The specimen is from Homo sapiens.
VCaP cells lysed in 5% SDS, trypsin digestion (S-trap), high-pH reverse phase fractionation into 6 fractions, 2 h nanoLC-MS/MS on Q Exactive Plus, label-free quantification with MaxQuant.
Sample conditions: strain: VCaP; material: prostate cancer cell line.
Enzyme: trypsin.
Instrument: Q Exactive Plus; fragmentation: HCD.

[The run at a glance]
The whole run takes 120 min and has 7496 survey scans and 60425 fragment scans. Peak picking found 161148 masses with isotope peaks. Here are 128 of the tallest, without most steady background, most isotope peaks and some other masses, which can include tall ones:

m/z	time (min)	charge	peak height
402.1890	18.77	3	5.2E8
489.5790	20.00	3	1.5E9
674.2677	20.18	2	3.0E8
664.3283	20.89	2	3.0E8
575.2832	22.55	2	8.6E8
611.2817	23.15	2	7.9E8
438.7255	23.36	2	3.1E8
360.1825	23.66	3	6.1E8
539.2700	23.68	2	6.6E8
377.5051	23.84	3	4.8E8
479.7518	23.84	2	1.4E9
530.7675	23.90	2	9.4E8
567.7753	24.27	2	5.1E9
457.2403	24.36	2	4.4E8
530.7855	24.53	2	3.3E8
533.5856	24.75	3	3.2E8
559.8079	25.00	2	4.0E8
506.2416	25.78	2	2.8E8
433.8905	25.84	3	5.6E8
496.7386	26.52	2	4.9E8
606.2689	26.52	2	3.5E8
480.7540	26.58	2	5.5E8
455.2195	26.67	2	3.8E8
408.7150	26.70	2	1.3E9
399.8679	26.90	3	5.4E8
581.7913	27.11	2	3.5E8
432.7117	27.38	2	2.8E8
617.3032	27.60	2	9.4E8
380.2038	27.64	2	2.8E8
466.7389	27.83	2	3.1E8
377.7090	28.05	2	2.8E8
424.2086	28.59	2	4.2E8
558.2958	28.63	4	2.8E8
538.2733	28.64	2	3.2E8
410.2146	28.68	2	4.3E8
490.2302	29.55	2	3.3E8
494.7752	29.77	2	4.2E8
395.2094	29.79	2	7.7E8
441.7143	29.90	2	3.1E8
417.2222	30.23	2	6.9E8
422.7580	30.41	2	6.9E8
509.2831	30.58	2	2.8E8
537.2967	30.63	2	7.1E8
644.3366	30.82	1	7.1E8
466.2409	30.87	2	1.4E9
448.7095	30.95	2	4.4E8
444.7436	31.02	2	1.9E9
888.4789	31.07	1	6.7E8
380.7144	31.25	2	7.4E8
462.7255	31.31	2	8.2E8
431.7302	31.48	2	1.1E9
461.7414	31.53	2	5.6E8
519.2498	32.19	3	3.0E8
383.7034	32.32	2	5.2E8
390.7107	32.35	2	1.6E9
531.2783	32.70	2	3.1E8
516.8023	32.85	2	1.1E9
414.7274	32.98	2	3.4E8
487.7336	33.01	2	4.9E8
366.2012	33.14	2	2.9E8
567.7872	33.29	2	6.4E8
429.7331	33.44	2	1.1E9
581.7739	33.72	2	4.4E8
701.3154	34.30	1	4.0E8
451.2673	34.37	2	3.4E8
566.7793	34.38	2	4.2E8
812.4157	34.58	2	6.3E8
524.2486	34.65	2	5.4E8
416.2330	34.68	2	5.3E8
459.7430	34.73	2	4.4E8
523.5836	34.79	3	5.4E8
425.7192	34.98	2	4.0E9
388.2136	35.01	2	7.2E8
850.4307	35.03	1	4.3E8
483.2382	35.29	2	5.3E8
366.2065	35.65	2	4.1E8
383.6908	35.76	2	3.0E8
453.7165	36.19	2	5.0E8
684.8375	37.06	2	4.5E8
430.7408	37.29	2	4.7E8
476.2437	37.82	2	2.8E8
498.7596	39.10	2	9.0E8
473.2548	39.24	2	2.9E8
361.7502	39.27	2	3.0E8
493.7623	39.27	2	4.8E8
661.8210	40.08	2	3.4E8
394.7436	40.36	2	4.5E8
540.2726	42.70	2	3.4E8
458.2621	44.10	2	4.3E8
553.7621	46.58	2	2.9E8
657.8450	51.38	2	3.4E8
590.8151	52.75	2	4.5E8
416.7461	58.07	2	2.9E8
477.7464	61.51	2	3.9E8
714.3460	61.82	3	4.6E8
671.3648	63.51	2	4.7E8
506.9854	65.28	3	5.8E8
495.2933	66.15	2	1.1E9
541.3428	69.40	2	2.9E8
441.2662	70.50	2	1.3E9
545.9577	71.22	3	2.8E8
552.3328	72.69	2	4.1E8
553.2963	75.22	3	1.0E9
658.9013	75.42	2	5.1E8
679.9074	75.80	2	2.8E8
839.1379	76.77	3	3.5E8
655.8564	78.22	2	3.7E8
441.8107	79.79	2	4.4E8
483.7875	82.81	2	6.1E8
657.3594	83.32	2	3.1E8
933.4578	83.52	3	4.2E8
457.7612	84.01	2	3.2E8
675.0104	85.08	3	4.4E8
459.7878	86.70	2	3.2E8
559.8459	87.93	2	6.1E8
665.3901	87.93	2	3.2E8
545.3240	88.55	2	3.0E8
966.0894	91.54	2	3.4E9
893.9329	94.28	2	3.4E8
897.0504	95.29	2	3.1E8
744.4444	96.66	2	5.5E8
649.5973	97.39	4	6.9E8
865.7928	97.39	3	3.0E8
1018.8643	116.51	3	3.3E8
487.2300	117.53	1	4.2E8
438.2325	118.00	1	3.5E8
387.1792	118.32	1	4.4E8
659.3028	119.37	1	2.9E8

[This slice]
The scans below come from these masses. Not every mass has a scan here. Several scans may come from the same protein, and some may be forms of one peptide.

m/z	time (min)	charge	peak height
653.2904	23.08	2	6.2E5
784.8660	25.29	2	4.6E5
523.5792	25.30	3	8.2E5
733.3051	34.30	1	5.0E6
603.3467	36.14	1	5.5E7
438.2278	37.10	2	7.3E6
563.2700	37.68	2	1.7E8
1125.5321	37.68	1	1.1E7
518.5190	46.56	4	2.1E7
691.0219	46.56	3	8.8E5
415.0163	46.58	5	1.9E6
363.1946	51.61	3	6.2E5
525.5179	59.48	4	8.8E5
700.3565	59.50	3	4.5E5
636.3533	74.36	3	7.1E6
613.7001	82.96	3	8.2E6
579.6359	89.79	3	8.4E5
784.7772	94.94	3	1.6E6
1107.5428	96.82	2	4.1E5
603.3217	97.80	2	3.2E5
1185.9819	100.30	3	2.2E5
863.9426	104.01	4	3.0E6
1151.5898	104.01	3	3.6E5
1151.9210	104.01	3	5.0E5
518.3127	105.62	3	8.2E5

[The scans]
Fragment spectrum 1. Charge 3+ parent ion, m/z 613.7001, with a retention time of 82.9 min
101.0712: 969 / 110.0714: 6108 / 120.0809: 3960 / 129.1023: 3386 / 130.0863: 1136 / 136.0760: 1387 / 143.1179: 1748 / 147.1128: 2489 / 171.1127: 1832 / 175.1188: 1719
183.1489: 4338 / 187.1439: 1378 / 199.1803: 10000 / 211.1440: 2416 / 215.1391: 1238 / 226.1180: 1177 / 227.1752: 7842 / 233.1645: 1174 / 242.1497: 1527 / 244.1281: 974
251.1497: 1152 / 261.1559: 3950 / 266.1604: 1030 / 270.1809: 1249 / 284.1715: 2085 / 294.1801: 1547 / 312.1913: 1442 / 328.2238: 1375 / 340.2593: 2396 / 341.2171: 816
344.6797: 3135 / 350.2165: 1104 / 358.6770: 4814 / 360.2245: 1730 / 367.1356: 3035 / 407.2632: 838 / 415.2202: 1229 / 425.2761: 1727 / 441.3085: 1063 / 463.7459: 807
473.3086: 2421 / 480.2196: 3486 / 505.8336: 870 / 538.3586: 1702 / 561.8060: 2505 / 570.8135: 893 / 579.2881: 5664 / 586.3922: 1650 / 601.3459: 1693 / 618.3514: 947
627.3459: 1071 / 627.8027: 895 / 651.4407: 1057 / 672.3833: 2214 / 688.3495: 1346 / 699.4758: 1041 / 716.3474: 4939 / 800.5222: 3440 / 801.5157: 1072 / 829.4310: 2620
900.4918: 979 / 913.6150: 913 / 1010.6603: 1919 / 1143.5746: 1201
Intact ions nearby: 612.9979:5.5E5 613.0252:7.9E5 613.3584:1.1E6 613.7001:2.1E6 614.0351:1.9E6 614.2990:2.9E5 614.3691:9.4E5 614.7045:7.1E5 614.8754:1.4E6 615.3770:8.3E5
Shortlist:
  DNHLVHLPLTLILVNK - 99%
From: Rho GTPase-activating protein 35 (ARHGAP35, Q9NRY4)
Identified fragments: 147.11 y1, 261.16 y2, 360.22 y3, 473.31 y4, 586.39 y5, 699.48 y6, 800.52 y7, 913.62 y8, 1010.66 y9, 505.83 y9++, 367.14 b3, 480.22 b4, 579.29 b5, 716.35 b6, 358.68 b6++, 829.43 b7, 415.22 b7++, 463.75 b8++, 570.81 b10++, 129.10 y1-H2O, 130.09 y1-NH3, 244.13 y2-NH3, 561.81 b10-H2O++, 618.35 b11-H2O++, 688.35 a6, 183.15 int LP-CO, 187.14 int LT-CO, 199.18 int LI-CO, 211.14 int LP, 215.14 int LT, 227.18 int LI, 251.15 int HL, 294.18 int PLT-H2O, 312.19 int PLT, 328.22 int LTL, 340.26 int LIL, 350.22 int HLV, 425.28 int LPLT, 441.31 int LTLI, 538.36 int PLTLI, 651.44 int PLTLIL, 110.07 immonium H

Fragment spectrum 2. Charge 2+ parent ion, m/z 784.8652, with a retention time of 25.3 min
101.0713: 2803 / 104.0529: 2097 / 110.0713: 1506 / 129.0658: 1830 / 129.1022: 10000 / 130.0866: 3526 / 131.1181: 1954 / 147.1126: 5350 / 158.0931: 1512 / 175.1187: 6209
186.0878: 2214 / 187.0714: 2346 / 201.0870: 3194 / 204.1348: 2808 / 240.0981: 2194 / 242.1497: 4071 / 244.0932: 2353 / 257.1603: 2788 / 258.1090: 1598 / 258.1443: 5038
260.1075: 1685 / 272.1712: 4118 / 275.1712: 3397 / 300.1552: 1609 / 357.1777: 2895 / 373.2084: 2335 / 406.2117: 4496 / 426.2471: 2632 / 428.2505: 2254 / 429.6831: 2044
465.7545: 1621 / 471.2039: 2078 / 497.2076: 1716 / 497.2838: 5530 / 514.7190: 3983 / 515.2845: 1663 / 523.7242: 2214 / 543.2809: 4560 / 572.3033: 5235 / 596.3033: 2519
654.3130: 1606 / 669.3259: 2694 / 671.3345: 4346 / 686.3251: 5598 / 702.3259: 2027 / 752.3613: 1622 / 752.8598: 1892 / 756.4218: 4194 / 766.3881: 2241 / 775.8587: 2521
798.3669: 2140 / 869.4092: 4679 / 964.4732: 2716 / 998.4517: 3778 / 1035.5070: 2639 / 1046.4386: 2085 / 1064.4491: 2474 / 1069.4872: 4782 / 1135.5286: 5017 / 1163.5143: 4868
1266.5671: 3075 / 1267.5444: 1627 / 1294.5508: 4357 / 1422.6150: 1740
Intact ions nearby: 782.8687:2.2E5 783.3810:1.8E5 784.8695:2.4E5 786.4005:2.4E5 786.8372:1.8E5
Shortlist:
  RDASEETSTSVMQK - 90%
From: Nonsense-mediated mRNA decay factor SMG9 (SMG9, Q9H0W8)
Identified fragments: 147.11 y1, 275.17 y2, 406.21 y3, 1064.45 b10, 1163.51 b11, 1294.55 b12, 1422.62 b13, 129.10 y1-H2O, 130.09 y1-NH3, 257.16 y2-H2O, 258.14 y2-NH3, 429.68 b8-H2O++, 1046.44 b10-H2O, 523.72 b10-H2O++, 1135.53 a11, 1266.57 a12, 775.86 precursor-H2O++, 101.07 immonium Q, 104.05 immonium M
Likely also present: GEAGGQAEAEGDAPGPR (2+), giving 175.12 y1, 187.07 b2, 258.11 b3, 272.17 y2, 426.25 y4, 497.28 y5, 669.33 y7, 869.41 y9, 998.45 y10, 1069.49 y11

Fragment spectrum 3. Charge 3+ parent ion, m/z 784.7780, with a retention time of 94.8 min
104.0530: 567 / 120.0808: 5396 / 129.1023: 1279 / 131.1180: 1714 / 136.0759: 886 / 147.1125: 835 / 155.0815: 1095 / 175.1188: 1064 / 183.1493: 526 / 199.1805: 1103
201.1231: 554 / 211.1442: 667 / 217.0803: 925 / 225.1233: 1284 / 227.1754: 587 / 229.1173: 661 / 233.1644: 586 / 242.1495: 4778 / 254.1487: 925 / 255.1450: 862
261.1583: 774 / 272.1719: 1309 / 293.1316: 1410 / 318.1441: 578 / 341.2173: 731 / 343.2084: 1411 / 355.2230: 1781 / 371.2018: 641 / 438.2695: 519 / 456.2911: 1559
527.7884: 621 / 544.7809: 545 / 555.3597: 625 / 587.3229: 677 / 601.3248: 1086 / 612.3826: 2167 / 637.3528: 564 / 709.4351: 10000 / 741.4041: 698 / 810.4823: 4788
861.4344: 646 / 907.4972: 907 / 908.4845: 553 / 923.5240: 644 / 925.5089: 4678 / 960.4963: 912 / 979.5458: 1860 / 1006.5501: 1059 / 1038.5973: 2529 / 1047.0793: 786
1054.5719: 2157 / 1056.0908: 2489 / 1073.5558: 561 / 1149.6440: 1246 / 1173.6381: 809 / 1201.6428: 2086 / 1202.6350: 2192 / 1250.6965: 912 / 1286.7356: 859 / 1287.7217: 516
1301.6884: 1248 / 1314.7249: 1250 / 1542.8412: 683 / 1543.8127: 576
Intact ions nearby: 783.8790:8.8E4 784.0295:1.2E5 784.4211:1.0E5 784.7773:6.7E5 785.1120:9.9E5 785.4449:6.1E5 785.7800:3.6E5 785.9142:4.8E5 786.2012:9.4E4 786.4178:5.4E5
Shortlist:
  IQVSERPLMFLLDTPGVLAPR - 99%
From: Mitochondrial ribosome-associated GTPase 1 (MTG1, Q9BT17)
Identified fragments: 175.12 y1, 272.17 y2, 343.21 y3, 456.29 y4, 555.36 y5, 612.38 y6, 709.44 y7, 355.22 y7++, 810.48 y8, 925.51 y9, 1038.60 y10, 1006.55 y18++, 1056.09 y19++, 242.15 b2, 341.22 b3, 923.52 b8, 1054.57 b9, 527.79 b9++, 1201.64 b10, 601.32 b10++, 1314.72 b11, 1542.84 b13, 255.15 y2-NH3, 907.50 y9-H2O, 908.48 y9-NH3, 1047.08 y19-H2O++, 225.12 b2-NH3, 1173.64 a10, 1286.74 a11, 155.08 int PG, 183.15 int PL-CO, 199.18 int LL-CO, 201.12 int LD-CO, 211.14 int PL, 217.08 int SE, 227.18 int LL, 229.12 int LD, 233.16 int FL-CO, 254.15 int PGV, 261.16 int FL, 438.27 int PGVLA, 104.05 immonium M, 120.08 immonium F

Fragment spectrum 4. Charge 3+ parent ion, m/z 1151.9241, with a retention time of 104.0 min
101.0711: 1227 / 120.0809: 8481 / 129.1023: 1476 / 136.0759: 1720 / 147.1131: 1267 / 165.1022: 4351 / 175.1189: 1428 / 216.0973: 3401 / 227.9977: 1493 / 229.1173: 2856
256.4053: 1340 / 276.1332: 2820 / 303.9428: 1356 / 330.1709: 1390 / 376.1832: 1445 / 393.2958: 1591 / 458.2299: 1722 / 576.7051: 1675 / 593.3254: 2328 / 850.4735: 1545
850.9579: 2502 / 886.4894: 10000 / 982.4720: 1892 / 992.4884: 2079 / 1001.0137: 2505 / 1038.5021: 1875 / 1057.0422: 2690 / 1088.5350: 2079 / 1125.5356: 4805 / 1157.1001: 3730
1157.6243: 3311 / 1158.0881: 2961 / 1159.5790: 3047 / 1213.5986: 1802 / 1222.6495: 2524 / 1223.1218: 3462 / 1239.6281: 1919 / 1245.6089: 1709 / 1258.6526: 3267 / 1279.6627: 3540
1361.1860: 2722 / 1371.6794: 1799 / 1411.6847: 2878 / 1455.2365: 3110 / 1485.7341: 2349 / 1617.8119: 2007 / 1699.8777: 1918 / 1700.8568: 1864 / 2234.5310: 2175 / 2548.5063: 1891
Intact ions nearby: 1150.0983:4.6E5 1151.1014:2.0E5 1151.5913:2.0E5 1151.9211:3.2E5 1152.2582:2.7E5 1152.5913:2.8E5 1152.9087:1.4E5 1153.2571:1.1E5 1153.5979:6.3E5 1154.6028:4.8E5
Shortlist:
  LDTNTSTYLMSLLANDTLN[Deamidated]IVASDHRPFTTK - 45%
  LDTNTSTYLMSLLAN[Deamidated]DTLNIVASDHRPFTTK - 30%
From: Dihydropyrimidinase-related protein 5 (DPYSL5, Q9BPU6), if the peptide is right
Identified fragments (first sequence): 147.11 y1, 593.33 y5, 886.49 y7, 1088.54 y9, 1159.58 y10, 1258.65 y11, 850.96 y15++, 1001.01 y18++, 1157.62 y21++, 1223.12 y22++, 1279.66 y23++, 1361.19 y24++, 1455.24 y26++, 229.12 b2, 330.17 b3, 129.10 y1-H2O, 992.49 y18-NH3++, 216.10 int TN, 120.08 immonium F, 136.08 immonium Y

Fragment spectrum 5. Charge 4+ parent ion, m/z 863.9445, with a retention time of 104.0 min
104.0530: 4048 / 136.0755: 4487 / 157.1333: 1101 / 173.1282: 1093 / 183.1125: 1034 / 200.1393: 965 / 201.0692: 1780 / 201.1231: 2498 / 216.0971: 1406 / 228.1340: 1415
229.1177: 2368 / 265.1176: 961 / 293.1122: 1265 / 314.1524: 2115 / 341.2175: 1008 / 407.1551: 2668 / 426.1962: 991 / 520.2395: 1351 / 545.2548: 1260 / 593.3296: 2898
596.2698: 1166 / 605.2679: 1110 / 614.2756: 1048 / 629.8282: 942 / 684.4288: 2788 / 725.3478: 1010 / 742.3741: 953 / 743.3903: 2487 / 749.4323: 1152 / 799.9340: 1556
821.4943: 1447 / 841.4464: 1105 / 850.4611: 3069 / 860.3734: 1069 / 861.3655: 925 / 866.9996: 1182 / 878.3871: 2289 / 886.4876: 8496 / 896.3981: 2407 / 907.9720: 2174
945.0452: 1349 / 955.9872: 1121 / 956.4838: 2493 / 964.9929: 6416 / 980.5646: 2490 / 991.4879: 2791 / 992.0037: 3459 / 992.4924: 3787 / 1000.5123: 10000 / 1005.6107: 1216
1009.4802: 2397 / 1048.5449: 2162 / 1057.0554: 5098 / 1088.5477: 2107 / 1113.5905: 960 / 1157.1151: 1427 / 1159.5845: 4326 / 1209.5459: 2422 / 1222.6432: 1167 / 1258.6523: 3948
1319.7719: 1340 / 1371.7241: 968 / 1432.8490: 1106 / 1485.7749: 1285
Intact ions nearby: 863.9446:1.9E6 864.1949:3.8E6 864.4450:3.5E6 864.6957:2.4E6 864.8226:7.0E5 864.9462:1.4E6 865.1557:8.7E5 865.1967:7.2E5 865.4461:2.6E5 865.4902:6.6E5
Shortlist:
  LDTNTSTYLMSLLANDTLNIVASDHRPFTTK - 99%
From: Dihydropyrimidinase-related protein 5 (DPYSL5, Q9BPU6)
Identified fragments: 593.33 y5, 749.43 y6, 886.49 y7, 1088.55 y9, 1159.58 y10, 1258.65 y11, 629.83 y11++, 1371.72 y12, 1485.77 y13, 743.39 y13++, 799.93 y14++, 850.46 y15++, 907.97 y16++, 964.99 y17++, 1000.51 y18++, 1057.06 y19++, 1113.59 y20++, 1157.12 y21++, 1222.64 y22++, 229.12 b2, 545.25 b5, 896.40 b8, 1009.48 b9, 841.45 y15-H2O++, 955.99 y17-H2O++, 956.48 y17-NH3++, 992.00 y18-NH3++, 1048.54 y19-NH3++, 426.20 b4-H2O, 614.28 b6-H2O, 878.39 b8-H2O, 1209.55 b11-H2O, 201.12 a2, 200.14 int LN-CO, 216.10 int TN, 228.13 int LN, 265.12 int TY, 341.22 int LNI, 104.05 immonium M, 136.08 immonium Y
Likely also present: YENLIAGVSGGVLSNLALHPLDLVK (3+), giving 293.11 b2, 407.16 b3, 520.24 b4, 684.43 y6, 1005.61 y9, 1319.77 y12, 1432.85 y13

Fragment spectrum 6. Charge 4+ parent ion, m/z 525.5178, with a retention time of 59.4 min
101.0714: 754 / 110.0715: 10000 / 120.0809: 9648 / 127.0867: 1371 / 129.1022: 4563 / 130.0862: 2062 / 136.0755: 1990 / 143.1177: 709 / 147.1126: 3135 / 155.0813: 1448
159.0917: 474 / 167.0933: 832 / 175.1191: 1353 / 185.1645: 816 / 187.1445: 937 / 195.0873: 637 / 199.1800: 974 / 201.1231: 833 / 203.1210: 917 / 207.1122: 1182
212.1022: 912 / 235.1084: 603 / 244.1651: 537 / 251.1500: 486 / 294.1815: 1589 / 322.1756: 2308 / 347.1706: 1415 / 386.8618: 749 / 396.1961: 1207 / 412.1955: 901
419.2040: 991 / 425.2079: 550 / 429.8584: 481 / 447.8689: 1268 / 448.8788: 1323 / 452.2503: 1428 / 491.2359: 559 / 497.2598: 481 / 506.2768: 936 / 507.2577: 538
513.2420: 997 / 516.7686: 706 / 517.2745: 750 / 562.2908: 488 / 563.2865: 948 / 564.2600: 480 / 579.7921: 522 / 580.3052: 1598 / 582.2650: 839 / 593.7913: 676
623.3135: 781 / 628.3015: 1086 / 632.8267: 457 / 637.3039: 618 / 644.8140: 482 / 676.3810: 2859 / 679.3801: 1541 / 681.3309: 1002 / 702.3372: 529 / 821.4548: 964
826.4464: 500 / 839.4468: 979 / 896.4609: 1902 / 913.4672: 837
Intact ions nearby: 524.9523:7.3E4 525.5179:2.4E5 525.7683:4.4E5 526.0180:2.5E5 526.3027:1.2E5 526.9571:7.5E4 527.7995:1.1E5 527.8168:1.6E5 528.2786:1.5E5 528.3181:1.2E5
Shortlist:
  [Formyl]-FVHTSVHGVGHSFVQSAFK - 85%
From: Phosphopentomutase (PGM2, Q96G03)
Identified fragments: 147.11 y1, 294.18 y2, 452.25 y4, 580.31 y5, 679.38 y6, 826.45 y7, 913.47 y8, 563.29 y16+++, 412.20 b3, 513.24 b4, 593.79 b11++, 396.20 b11+++, 637.30 b12++, 425.21 b12+++, 507.26 b14+++, 129.10 y1-H2O, 130.09 y1-NH3, 562.29 y5-H2O, 896.46 y8-NH3, 516.77 y9-H2O++, 623.31 y12-H2O++, 582.27 b5-H2O, 681.33 b6-H2O, 628.30 b12-H2O++, 167.09 int HG-CO, 195.09 int HG, 207.11 int SF-CO, 235.11 int SF, 101.07 immonium Q, 110.07 immonium H, 120.08 immonium F, 517.27 y9-H2O++ iso1

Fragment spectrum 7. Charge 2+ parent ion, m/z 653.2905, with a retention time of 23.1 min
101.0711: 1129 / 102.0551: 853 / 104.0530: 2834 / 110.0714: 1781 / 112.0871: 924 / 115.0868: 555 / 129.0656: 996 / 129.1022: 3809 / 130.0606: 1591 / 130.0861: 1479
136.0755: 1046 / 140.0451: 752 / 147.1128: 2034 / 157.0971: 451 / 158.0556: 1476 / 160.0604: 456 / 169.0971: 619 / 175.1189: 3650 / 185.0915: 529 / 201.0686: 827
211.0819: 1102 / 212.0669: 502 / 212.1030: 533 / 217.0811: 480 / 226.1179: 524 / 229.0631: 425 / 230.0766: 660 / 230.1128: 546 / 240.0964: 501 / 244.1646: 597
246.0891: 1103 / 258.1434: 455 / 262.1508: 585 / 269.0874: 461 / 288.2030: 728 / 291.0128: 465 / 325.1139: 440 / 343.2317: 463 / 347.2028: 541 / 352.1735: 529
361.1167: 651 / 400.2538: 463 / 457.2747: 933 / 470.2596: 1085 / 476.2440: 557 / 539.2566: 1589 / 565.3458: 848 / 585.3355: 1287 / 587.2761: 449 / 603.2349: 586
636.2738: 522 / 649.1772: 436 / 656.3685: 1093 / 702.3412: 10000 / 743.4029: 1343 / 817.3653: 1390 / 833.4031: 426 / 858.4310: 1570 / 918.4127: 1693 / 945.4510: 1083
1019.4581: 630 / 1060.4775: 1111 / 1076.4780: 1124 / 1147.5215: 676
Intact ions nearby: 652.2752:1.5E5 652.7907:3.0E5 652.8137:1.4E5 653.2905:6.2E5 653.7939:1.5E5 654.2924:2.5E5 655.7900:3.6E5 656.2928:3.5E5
Shortlist:
  MNDSN[Deamidated]SAGAGGPVK - 99%
From: Ras-related protein Rab-8B (RAB8B, Q92930)
Identified fragments: 147.11 y1, 343.23 y3, 400.25 y4, 457.27 y5, 585.34 y7, 656.37 y8, 743.40 y9, 858.43 y10, 945.45 y11, 1060.48 y12, 246.09 b2, 361.12 b3, 129.10 y1-H2O, 130.09 y1-NH3, 229.06 b2-NH3, 212.10 int GGP, 104.05 immonium M

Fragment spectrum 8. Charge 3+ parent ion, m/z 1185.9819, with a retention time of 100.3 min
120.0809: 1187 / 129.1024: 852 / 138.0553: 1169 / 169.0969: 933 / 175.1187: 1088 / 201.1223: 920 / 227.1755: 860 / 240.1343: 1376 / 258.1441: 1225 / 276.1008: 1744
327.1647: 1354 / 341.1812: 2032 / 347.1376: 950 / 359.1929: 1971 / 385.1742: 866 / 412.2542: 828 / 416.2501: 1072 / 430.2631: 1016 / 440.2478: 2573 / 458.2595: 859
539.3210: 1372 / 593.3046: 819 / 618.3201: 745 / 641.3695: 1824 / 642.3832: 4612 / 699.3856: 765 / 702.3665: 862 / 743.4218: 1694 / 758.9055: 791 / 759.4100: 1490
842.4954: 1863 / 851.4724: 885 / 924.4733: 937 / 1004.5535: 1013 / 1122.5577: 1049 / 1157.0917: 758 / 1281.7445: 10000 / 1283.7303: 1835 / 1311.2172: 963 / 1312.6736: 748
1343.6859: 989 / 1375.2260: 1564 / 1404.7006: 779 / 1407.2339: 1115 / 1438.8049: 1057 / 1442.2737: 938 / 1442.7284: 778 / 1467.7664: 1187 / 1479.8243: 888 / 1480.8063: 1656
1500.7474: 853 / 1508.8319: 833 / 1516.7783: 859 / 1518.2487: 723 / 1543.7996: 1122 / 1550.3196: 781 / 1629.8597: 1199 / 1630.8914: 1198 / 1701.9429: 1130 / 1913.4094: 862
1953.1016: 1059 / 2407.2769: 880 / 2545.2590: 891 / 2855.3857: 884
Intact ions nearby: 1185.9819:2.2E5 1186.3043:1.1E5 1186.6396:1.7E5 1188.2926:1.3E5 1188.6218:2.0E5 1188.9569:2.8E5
Shortlist:
  LLLADEN[Deamidated]GHVGGLNLLAAGAM[Oxidation]AGVPAASLVTPADVIK - 65%
  LLLADENGHVGGLN[Deamidated]LLAAGAM[Oxidation]AGVPAASLVTPADVIK - 5%
From: Electrogenic aspartate/glutamate antiporter SLC25A12, mitochondrial (SLC25A12, O75746), if the peptide is right
Identified fragments (first sequence): 642.38 y6, 743.42 y7, 842.50 y8, 1281.74 y13, 641.37 y13++, 227.18 b2, 1404.70 b14, 759.41 b15++, 1630.89 b16, 1701.94 b17, 851.47 b17++, 1407.23 b30++, 129.10 y1-H2O, 1442.27 y31-H2O++, 1500.75 b15-NH3, 240.13 int PAA, 276.10 int GAM[Oxidation], 327.16 int PAAS, 347.14 int AGAM[Oxidation], 385.17 int TPAD, 412.25 int NLLA, 440.25 int PAASL, 539.32 int PAASLV

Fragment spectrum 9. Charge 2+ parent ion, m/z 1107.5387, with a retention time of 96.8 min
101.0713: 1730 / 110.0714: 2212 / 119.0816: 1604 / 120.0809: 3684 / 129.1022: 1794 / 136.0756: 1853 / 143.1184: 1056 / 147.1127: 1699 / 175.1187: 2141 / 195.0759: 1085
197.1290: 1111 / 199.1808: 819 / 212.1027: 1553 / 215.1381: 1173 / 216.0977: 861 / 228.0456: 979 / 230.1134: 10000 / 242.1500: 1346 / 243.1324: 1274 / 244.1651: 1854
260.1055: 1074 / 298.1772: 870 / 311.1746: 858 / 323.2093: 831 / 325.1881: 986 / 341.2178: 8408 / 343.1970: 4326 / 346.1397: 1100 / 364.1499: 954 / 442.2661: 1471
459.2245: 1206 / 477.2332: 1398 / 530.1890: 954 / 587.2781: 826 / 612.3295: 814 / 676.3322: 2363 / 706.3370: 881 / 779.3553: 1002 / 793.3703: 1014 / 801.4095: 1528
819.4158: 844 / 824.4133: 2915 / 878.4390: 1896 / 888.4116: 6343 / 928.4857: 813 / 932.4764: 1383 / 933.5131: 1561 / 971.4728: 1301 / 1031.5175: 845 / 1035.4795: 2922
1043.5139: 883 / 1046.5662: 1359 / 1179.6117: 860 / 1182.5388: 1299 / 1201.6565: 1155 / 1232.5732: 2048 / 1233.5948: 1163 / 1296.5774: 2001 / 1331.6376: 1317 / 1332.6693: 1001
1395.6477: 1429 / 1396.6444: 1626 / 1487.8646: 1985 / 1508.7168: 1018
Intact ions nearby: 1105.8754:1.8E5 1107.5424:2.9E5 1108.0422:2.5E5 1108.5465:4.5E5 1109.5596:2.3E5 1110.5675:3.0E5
Shortlist:
  TQLFDTLVNFFPDSM[Oxidation]TPPK - 90%
From: Muskelin (MKLN1, Q9UL63)
Identified fragments: 147.11 y1, 244.17 y2, 341.22 y3, 442.27 y4, 676.33 y6, 888.41 y8, 1035.48 y9, 1182.54 y10, 1296.58 y11, 1395.65 y12, 230.11 b2, 343.20 b3, 706.34 b6, 819.42 b7, 1179.61 b10, 129.10 y1-H2O, 323.21 y3-H2O, 612.33 y6-CH4SO, 824.41 y8-CH4SO, 212.10 b2-H2O, 325.19 b3-H2O, 587.28 b5-H2O, 801.41 b7-H2O, 197.13 int TL-H2O, 215.14 int TL, 242.15 int QL, 346.14 int M[Oxidation]TP, 364.15 int FDT, 477.23 int LFDT, 101.07 immonium Q, 120.08 immonium F, 1396.64 y12 iso1

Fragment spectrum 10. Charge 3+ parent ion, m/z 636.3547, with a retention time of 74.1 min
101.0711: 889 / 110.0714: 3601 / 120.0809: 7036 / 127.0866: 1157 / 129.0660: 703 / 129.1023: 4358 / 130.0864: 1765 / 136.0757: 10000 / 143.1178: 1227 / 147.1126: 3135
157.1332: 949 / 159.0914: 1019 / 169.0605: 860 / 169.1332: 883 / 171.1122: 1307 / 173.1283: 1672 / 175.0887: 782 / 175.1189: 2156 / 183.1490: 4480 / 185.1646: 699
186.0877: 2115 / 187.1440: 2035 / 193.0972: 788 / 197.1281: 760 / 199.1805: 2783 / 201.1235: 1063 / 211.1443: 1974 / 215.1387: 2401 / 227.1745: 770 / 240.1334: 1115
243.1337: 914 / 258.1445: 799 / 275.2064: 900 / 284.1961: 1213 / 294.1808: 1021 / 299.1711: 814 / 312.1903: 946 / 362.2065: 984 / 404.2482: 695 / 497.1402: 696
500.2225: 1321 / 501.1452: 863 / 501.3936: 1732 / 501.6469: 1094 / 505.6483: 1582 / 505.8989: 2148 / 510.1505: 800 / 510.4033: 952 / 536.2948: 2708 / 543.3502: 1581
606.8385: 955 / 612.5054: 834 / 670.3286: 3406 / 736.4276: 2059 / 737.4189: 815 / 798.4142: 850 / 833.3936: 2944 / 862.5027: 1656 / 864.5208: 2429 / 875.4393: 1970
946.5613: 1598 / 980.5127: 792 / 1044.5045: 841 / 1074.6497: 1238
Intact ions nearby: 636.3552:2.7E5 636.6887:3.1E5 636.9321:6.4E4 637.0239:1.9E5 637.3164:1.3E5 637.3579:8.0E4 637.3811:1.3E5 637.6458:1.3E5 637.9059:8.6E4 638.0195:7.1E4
Shortlist:
  HSQFIGYPITLFVEKK - 90%
From: Putative heat shock protein HSP 90-alpha A5 (HSP90AA5P, Q58FG0)
Identified fragments: 147.11 y1, 275.21 y2, 404.25 y3, 864.52 y7, 1074.65 y9, 500.22 b4, 670.33 b6, 833.39 b7, 129.10 y1-H2O, 130.09 y1-NH3, 294.18 int PIT-H2O, 312.19 int PIT, 362.21 int TLF, 101.07 immonium Q, 110.07 immonium H, 120.08 immonium F, 136.08 immonium Y

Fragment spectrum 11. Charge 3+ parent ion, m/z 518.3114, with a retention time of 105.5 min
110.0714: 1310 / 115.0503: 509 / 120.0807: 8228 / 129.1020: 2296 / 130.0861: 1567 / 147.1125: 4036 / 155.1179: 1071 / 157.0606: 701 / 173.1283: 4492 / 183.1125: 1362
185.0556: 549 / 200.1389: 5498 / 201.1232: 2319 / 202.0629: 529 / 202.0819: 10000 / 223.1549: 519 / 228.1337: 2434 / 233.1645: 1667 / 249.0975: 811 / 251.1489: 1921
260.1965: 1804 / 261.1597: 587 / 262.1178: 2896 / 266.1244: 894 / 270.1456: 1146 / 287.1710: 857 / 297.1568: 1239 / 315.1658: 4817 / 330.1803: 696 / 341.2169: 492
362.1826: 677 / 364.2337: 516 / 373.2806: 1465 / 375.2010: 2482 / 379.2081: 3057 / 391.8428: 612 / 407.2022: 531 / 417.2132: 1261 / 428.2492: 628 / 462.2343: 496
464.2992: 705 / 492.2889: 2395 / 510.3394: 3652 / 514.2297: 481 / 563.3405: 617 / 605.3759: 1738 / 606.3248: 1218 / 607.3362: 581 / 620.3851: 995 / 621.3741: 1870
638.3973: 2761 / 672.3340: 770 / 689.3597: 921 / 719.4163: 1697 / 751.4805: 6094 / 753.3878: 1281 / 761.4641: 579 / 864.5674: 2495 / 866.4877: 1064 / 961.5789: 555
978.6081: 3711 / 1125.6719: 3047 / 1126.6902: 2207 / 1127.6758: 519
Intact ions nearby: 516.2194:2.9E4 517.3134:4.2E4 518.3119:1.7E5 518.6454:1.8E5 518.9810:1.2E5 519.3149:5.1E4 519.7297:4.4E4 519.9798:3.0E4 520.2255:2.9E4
Shortlist:
  ISNLFNILQHILK - 99%
From: Little elongation complex subunit 2 (ICE2, Q659A1)
Identified fragments: 147.11 y1, 260.20 y2, 373.28 y3, 510.34 y4, 638.40 y5, 751.48 y6, 864.57 y7, 978.61 y8, 1125.67 y9, 563.34 y9++, 201.12 b2, 315.17 b3, 428.25 b4, 689.36 b6, 129.10 y1-H2O, 130.09 y1-NH3, 621.37 y5-NH3, 961.58 y8-NH3, 183.11 b2-H2O, 297.16 b3-H2O, 672.33 b6-NH3, 173.13 a2, 287.17 a3, 200.14 int NL-CO, 202.08 int SN, 223.15 int HI-CO, 228.13 int NL, 233.16 int LF-CO, 251.15 int HI, 261.16 int LF, 262.12 int FN, 266.12 int QH, 341.22 int NIL, 364.23 int HIL, 375.20 int NLF, 379.21 int LQH, 462.23 int SNLF, 492.29 int ILQH, 110.07 immonium H, 120.08 immonium F

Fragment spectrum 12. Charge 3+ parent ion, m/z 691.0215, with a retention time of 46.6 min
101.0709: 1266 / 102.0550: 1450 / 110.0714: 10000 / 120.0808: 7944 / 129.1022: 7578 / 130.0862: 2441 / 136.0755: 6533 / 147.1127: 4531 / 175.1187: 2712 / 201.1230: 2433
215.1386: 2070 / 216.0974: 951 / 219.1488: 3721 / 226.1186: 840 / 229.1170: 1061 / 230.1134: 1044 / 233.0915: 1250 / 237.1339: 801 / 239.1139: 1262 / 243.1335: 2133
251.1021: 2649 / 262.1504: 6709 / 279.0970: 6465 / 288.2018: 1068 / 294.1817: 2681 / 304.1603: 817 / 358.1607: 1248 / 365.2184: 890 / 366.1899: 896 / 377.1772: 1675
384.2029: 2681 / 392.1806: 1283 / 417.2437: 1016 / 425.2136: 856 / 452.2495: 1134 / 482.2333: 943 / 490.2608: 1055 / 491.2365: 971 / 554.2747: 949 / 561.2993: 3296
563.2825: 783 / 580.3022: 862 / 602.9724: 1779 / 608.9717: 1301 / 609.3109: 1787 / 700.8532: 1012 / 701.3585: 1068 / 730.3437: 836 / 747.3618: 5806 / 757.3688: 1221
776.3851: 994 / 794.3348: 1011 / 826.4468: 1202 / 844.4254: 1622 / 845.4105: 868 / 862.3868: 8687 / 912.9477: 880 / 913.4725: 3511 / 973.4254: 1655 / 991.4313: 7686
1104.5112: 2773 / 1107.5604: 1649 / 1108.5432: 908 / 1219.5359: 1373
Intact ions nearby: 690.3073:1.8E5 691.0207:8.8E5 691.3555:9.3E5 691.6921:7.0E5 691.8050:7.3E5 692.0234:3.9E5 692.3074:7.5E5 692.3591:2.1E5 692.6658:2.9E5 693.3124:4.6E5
Relative to scan 6, the neutral mass is about 28.00 Da lighter. Recurring here: scan 6's y1, y2, y4, y5, y7 and y8. Moved by the same mass: scan 6's b3 to 384.20.
Shortlist:
  FVHTSVHGVGHSFVQSAFK - 99%
From: Phosphopentomutase (PGM2, Q96G03)
Identified fragments: 147.11 y1, 294.18 y2, 365.22 y3, 452.25 y4, 580.30 y5, 826.45 y7, 913.47 y8, 1107.56 y10, 554.27 y10++, 700.85 y13++, 844.43 y16++, 912.95 y17++, 608.97 y17+++, 384.20 b3, 243.13 b4++, 129.10 y1-H2O, 130.09 y1-NH3, 563.28 y5-NH3, 366.19 b3-H2O, 845.41 b16-NH3++, 219.15 a2, 425.21 int VHTS, 101.07 immonium Q, 110.07 immonium H, 120.08 immonium F, 609.31 y17+++ iso1, 701.36 y13++ iso1
Likely also present: YDIEDGEAIDSR (2+), giving 175.12 y1, 262.15 y2, 279.10 b2, 377.18 y3, 392.18 b3, 490.26 y4, 561.30 y5, 747.36 y7, 862.39 y8, 991.43 y9, 1104.51 y10, 1219.54 y11

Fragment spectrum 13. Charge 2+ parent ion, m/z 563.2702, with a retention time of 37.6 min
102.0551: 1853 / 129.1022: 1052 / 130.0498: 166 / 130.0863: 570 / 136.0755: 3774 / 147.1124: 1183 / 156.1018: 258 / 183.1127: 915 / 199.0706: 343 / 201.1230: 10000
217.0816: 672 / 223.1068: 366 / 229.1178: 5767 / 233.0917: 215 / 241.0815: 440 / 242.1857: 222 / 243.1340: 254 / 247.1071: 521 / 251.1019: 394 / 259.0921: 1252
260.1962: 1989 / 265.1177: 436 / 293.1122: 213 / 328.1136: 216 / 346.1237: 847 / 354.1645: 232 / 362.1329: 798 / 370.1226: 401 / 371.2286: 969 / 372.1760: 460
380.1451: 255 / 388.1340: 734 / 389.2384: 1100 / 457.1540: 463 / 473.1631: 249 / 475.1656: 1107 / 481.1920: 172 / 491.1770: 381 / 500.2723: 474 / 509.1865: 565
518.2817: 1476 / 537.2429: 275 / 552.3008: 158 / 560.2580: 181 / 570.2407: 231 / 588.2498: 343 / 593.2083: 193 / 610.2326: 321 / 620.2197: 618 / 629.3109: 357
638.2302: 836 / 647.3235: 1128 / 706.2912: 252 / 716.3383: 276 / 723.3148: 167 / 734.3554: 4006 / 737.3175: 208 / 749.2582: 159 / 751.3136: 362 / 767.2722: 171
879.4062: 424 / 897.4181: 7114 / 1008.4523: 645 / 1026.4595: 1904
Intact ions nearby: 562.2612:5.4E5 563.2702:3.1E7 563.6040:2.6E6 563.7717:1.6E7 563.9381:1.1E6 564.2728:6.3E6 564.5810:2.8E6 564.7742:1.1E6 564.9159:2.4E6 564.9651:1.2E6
Shortlist:
  VEYSEEELK - 99%
From: X-ray repair cross-complementing protein 6 (XRCC6, P12956)
Identified fragments: 147.11 y1, 260.20 y2, 389.24 y3, 518.28 y4, 647.32 y5, 734.36 y6, 897.42 y7, 1026.46 y8, 229.12 b2, 129.10 y1-H2O, 130.09 y1-NH3, 242.19 y2-H2O, 371.23 y3-H2O, 500.27 y4-H2O, 629.31 y5-H2O, 716.34 y6-H2O, 879.41 y7-H2O, 1008.45 y8-H2O, 201.12 a2, 199.07 int SE-H2O, 217.08 int SE, 223.11 int YS-CO, 233.09 int YS-H2O, 241.08 int EE-H2O, 243.13 int EL, 251.10 int YS, 259.09 int EE, 265.12 int EY-CO, 293.11 int EY, 328.11 int SEE-H2O, 346.12 int SEE, 354.16 int EEL-H2O, 362.13 int EYS-H2O, 370.12 int EEE-H2O, 372.18 int EEL, 380.15 int EYS, 388.13 int EEE, 475.17 int SEEE, 509.19 int EYSE, 102.06 immonium E, 136.08 immonium Y

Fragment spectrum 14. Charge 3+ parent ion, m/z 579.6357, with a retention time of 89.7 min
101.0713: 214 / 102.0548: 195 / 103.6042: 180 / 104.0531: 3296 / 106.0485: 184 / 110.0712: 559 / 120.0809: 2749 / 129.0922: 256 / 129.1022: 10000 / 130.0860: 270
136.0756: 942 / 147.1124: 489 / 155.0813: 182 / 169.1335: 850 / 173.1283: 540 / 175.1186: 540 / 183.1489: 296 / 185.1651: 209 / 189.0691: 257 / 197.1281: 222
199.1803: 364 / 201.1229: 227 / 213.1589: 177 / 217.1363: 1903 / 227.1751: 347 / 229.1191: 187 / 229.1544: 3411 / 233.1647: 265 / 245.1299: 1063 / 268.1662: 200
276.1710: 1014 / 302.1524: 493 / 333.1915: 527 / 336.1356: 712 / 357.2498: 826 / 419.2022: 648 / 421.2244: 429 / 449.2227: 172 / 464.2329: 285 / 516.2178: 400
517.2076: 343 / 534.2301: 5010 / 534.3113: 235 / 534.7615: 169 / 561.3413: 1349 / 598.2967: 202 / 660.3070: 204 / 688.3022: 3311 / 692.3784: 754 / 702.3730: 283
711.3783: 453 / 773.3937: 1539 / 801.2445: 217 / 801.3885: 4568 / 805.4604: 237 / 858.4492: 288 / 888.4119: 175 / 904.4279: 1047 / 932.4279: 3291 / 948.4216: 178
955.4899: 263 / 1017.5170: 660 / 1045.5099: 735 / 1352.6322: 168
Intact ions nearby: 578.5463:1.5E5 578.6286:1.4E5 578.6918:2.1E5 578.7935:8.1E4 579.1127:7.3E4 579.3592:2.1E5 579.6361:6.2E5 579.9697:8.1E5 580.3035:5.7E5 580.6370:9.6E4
Shortlist:
  RFDDPGLMLMGFKPL - 99%
From: X-ray repair cross-complementing protein 6 (XRCC6, P12956)
Identified fragments: 229.15 y2, 357.25 y3, 561.34 y5, 692.38 y6, 805.46 y7, 419.20 b3, 534.23 b4, 688.30 b6, 801.39 b7, 932.43 b8, 1045.51 b9, 516.22 b4-H2O, 517.21 b4-NH3, 660.31 a6, 773.39 a7, 904.43 a8, 1017.52 a9, 155.08 int PG, 189.07 int MG, 217.14 int LM-CO, 245.13 int LM, 268.17 int PGL, 276.17 int FK, 302.15 int GLM, 333.19 int GFK, 336.14 int MGF, 449.22 int LMGF, 464.23 int MGFK, 104.05 immonium M, 120.08 immonium F

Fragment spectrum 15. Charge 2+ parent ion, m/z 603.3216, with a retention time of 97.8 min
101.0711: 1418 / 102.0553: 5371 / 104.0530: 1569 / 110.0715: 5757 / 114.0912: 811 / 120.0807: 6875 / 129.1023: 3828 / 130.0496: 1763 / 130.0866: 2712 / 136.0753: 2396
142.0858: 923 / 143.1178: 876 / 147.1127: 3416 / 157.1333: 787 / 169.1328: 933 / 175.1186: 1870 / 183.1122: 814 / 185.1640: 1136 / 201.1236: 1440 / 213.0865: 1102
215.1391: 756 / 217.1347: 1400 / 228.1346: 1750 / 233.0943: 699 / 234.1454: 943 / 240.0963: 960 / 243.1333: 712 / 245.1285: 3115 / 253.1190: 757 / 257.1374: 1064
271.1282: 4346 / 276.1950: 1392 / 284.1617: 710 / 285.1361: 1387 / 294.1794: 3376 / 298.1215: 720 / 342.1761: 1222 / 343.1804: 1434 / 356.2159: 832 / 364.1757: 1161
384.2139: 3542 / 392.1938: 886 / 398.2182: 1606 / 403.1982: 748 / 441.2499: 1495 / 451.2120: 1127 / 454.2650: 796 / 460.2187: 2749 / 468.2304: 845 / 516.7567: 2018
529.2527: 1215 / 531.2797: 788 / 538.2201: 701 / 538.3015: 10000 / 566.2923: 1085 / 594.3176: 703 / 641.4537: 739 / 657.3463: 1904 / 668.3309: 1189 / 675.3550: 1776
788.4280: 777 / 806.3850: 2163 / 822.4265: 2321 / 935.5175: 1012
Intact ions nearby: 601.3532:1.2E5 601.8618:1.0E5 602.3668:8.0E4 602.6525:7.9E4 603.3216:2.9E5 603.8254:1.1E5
Shortlist:
  [Formyl]-LEIFHPFFK - 90%
From: Rho GTPase-activating protein 35 (ARHGAP35, Q9NRY4)
Identified fragments: 147.11 y1, 294.18 y2, 441.25 y3, 538.30 y4, 675.36 y5, 822.43 y6, 935.52 y7, 142.09 b1, 271.13 b2, 384.21 b3, 531.28 b4, 668.33 b5, 129.10 y1-H2O, 130.09 y1-NH3, 403.20 y6-NH3++, 253.12 b2-H2O, 114.09 a1, 243.13 a2, 356.22 a3, 594.32 precursor-H2O++, 217.13 int PF-CO, 245.13 int PF, 257.14 int FH-CO, 285.14 int FH, 392.19 int PFF, 398.22 int IFH, 529.25 int FHPF, 102.06 immonium E, 110.07 immonium H, 120.08 immonium F

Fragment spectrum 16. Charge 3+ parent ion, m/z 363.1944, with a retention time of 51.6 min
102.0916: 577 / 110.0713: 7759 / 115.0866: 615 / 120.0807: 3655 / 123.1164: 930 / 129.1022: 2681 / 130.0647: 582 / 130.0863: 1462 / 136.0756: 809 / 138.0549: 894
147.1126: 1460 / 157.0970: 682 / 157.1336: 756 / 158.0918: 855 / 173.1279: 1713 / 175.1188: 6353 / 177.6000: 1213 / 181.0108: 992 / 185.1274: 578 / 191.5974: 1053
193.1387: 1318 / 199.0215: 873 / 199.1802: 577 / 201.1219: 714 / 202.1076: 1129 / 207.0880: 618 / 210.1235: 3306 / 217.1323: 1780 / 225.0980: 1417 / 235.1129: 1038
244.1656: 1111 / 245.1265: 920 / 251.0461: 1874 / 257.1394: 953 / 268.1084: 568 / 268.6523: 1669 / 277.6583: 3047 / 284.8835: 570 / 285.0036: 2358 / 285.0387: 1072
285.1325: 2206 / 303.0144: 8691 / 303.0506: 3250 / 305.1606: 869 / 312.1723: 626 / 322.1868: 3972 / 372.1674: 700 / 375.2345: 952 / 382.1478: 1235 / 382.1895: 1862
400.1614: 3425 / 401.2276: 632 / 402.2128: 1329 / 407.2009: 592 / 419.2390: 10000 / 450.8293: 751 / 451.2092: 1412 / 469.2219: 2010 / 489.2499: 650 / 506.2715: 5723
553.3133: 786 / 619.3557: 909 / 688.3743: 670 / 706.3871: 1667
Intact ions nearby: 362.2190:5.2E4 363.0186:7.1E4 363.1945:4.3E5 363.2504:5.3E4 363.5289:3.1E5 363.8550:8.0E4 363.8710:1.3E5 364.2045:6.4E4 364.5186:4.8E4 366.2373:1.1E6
Shortlist:
  PFHSLSPFR - 99%
From: Zinc finger protein 136 (ZNF136, P52737)
Identified fragments: 175.12 y1, 322.19 y2, 419.24 y3, 210.12 y3++, 506.27 y4, 619.36 y5, 706.39 y6, 245.13 b2, 382.19 b3, 191.60 b3++, 469.22 b4, 235.11 b4++, 158.09 y1-NH3, 305.16 y2-NH3, 401.23 y3-H2O, 402.21 y3-NH3, 489.25 y4-NH3, 688.37 y6-H2O, 451.21 b4-H2O, 217.13 a2, 173.13 int SL-CO, 201.12 int SL, 207.09 int HS-H2O, 225.10 int HS, 257.14 int FH-CO, 285.13 int FH, 372.17 int FHS, 110.07 immonium H, 120.08 immonium F

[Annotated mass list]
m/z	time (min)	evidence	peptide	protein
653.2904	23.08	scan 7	MNDSN[Deamidated]SAGAGGPVK	RAB8B
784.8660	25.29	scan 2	RDASEETSTSVMQK	SMG9
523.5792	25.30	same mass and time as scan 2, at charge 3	RDASEETSTSVMQK	SMG9
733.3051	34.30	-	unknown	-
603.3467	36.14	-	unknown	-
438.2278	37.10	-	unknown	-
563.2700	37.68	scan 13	VEYSEEELK	XRCC6
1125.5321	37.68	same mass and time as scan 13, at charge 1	VEYSEEELK	XRCC6
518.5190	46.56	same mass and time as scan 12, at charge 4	FVHTSVHGVGHSFVQSAFK	PGM2
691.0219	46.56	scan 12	FVHTSVHGVGHSFVQSAFK	PGM2
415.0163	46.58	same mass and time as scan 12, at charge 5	FVHTSVHGVGHSFVQSAFK	PGM2
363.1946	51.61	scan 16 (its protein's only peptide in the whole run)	PFHSLSPFR	ZNF136 (rests on one peptide)
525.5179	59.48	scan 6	[Formyl]-FVHTSVHGVGHSFVQSAFK	PGM2
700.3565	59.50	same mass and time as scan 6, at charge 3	[Formyl]-FVHTSVHGVGHSFVQSAFK	PGM2
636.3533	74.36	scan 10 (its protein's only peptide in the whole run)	HSQFIGYPITLFVEKK	HSP90AA5P (rests on one peptide)
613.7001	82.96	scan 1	DNHLVHLPLTLILVNK	ARHGAP35
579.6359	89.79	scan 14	RFDDPGLMLMGFKPL	XRCC6
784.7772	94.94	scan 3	IQVSERPLMFLLDTPGVLAPR	MTG1
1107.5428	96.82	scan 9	TQLFDTLVNFFPDSM[Oxidation]TPPK	MKLN1
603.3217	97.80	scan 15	[Formyl]-LEIFHPFFK	ARHGAP35
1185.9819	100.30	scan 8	LLLADEN[Deamidated]GHVGGLNLLAAGAM[Oxidation]AGVPAASLVTPADVIK (uncertain)	SLC25A12, if the peptide is right
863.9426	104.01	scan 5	LDTNTSTYLMSLLANDTLNIVASDHRPFTTK	DPYSL5
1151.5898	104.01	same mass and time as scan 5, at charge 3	LDTNTSTYLMSLLANDTLNIVASDHRPFTTK	DPYSL5
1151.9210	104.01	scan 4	LDTNTSTYLMSLLANDTLN[Deamidated]IVASDHRPFTTK (only a guess)	DPYSL5, if the peptide is right
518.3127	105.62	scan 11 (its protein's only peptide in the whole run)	ISNLFNILQHILK	ICE2 (rests on one peptide)

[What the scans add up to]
- Scans 1 and 15: 2 peptides of Rho GTPase-activating protein 35 (ARHGAP35, Q9NRY4). These scans cover residues 690-705 and 931-939 of its 1499 residues.
- Scans 13 and 14: 2 peptides of X-ray repair cross-complementing protein 6 (XRCC6, P12956). These scans cover residues 339-353 and 557-565 of its 609 residues.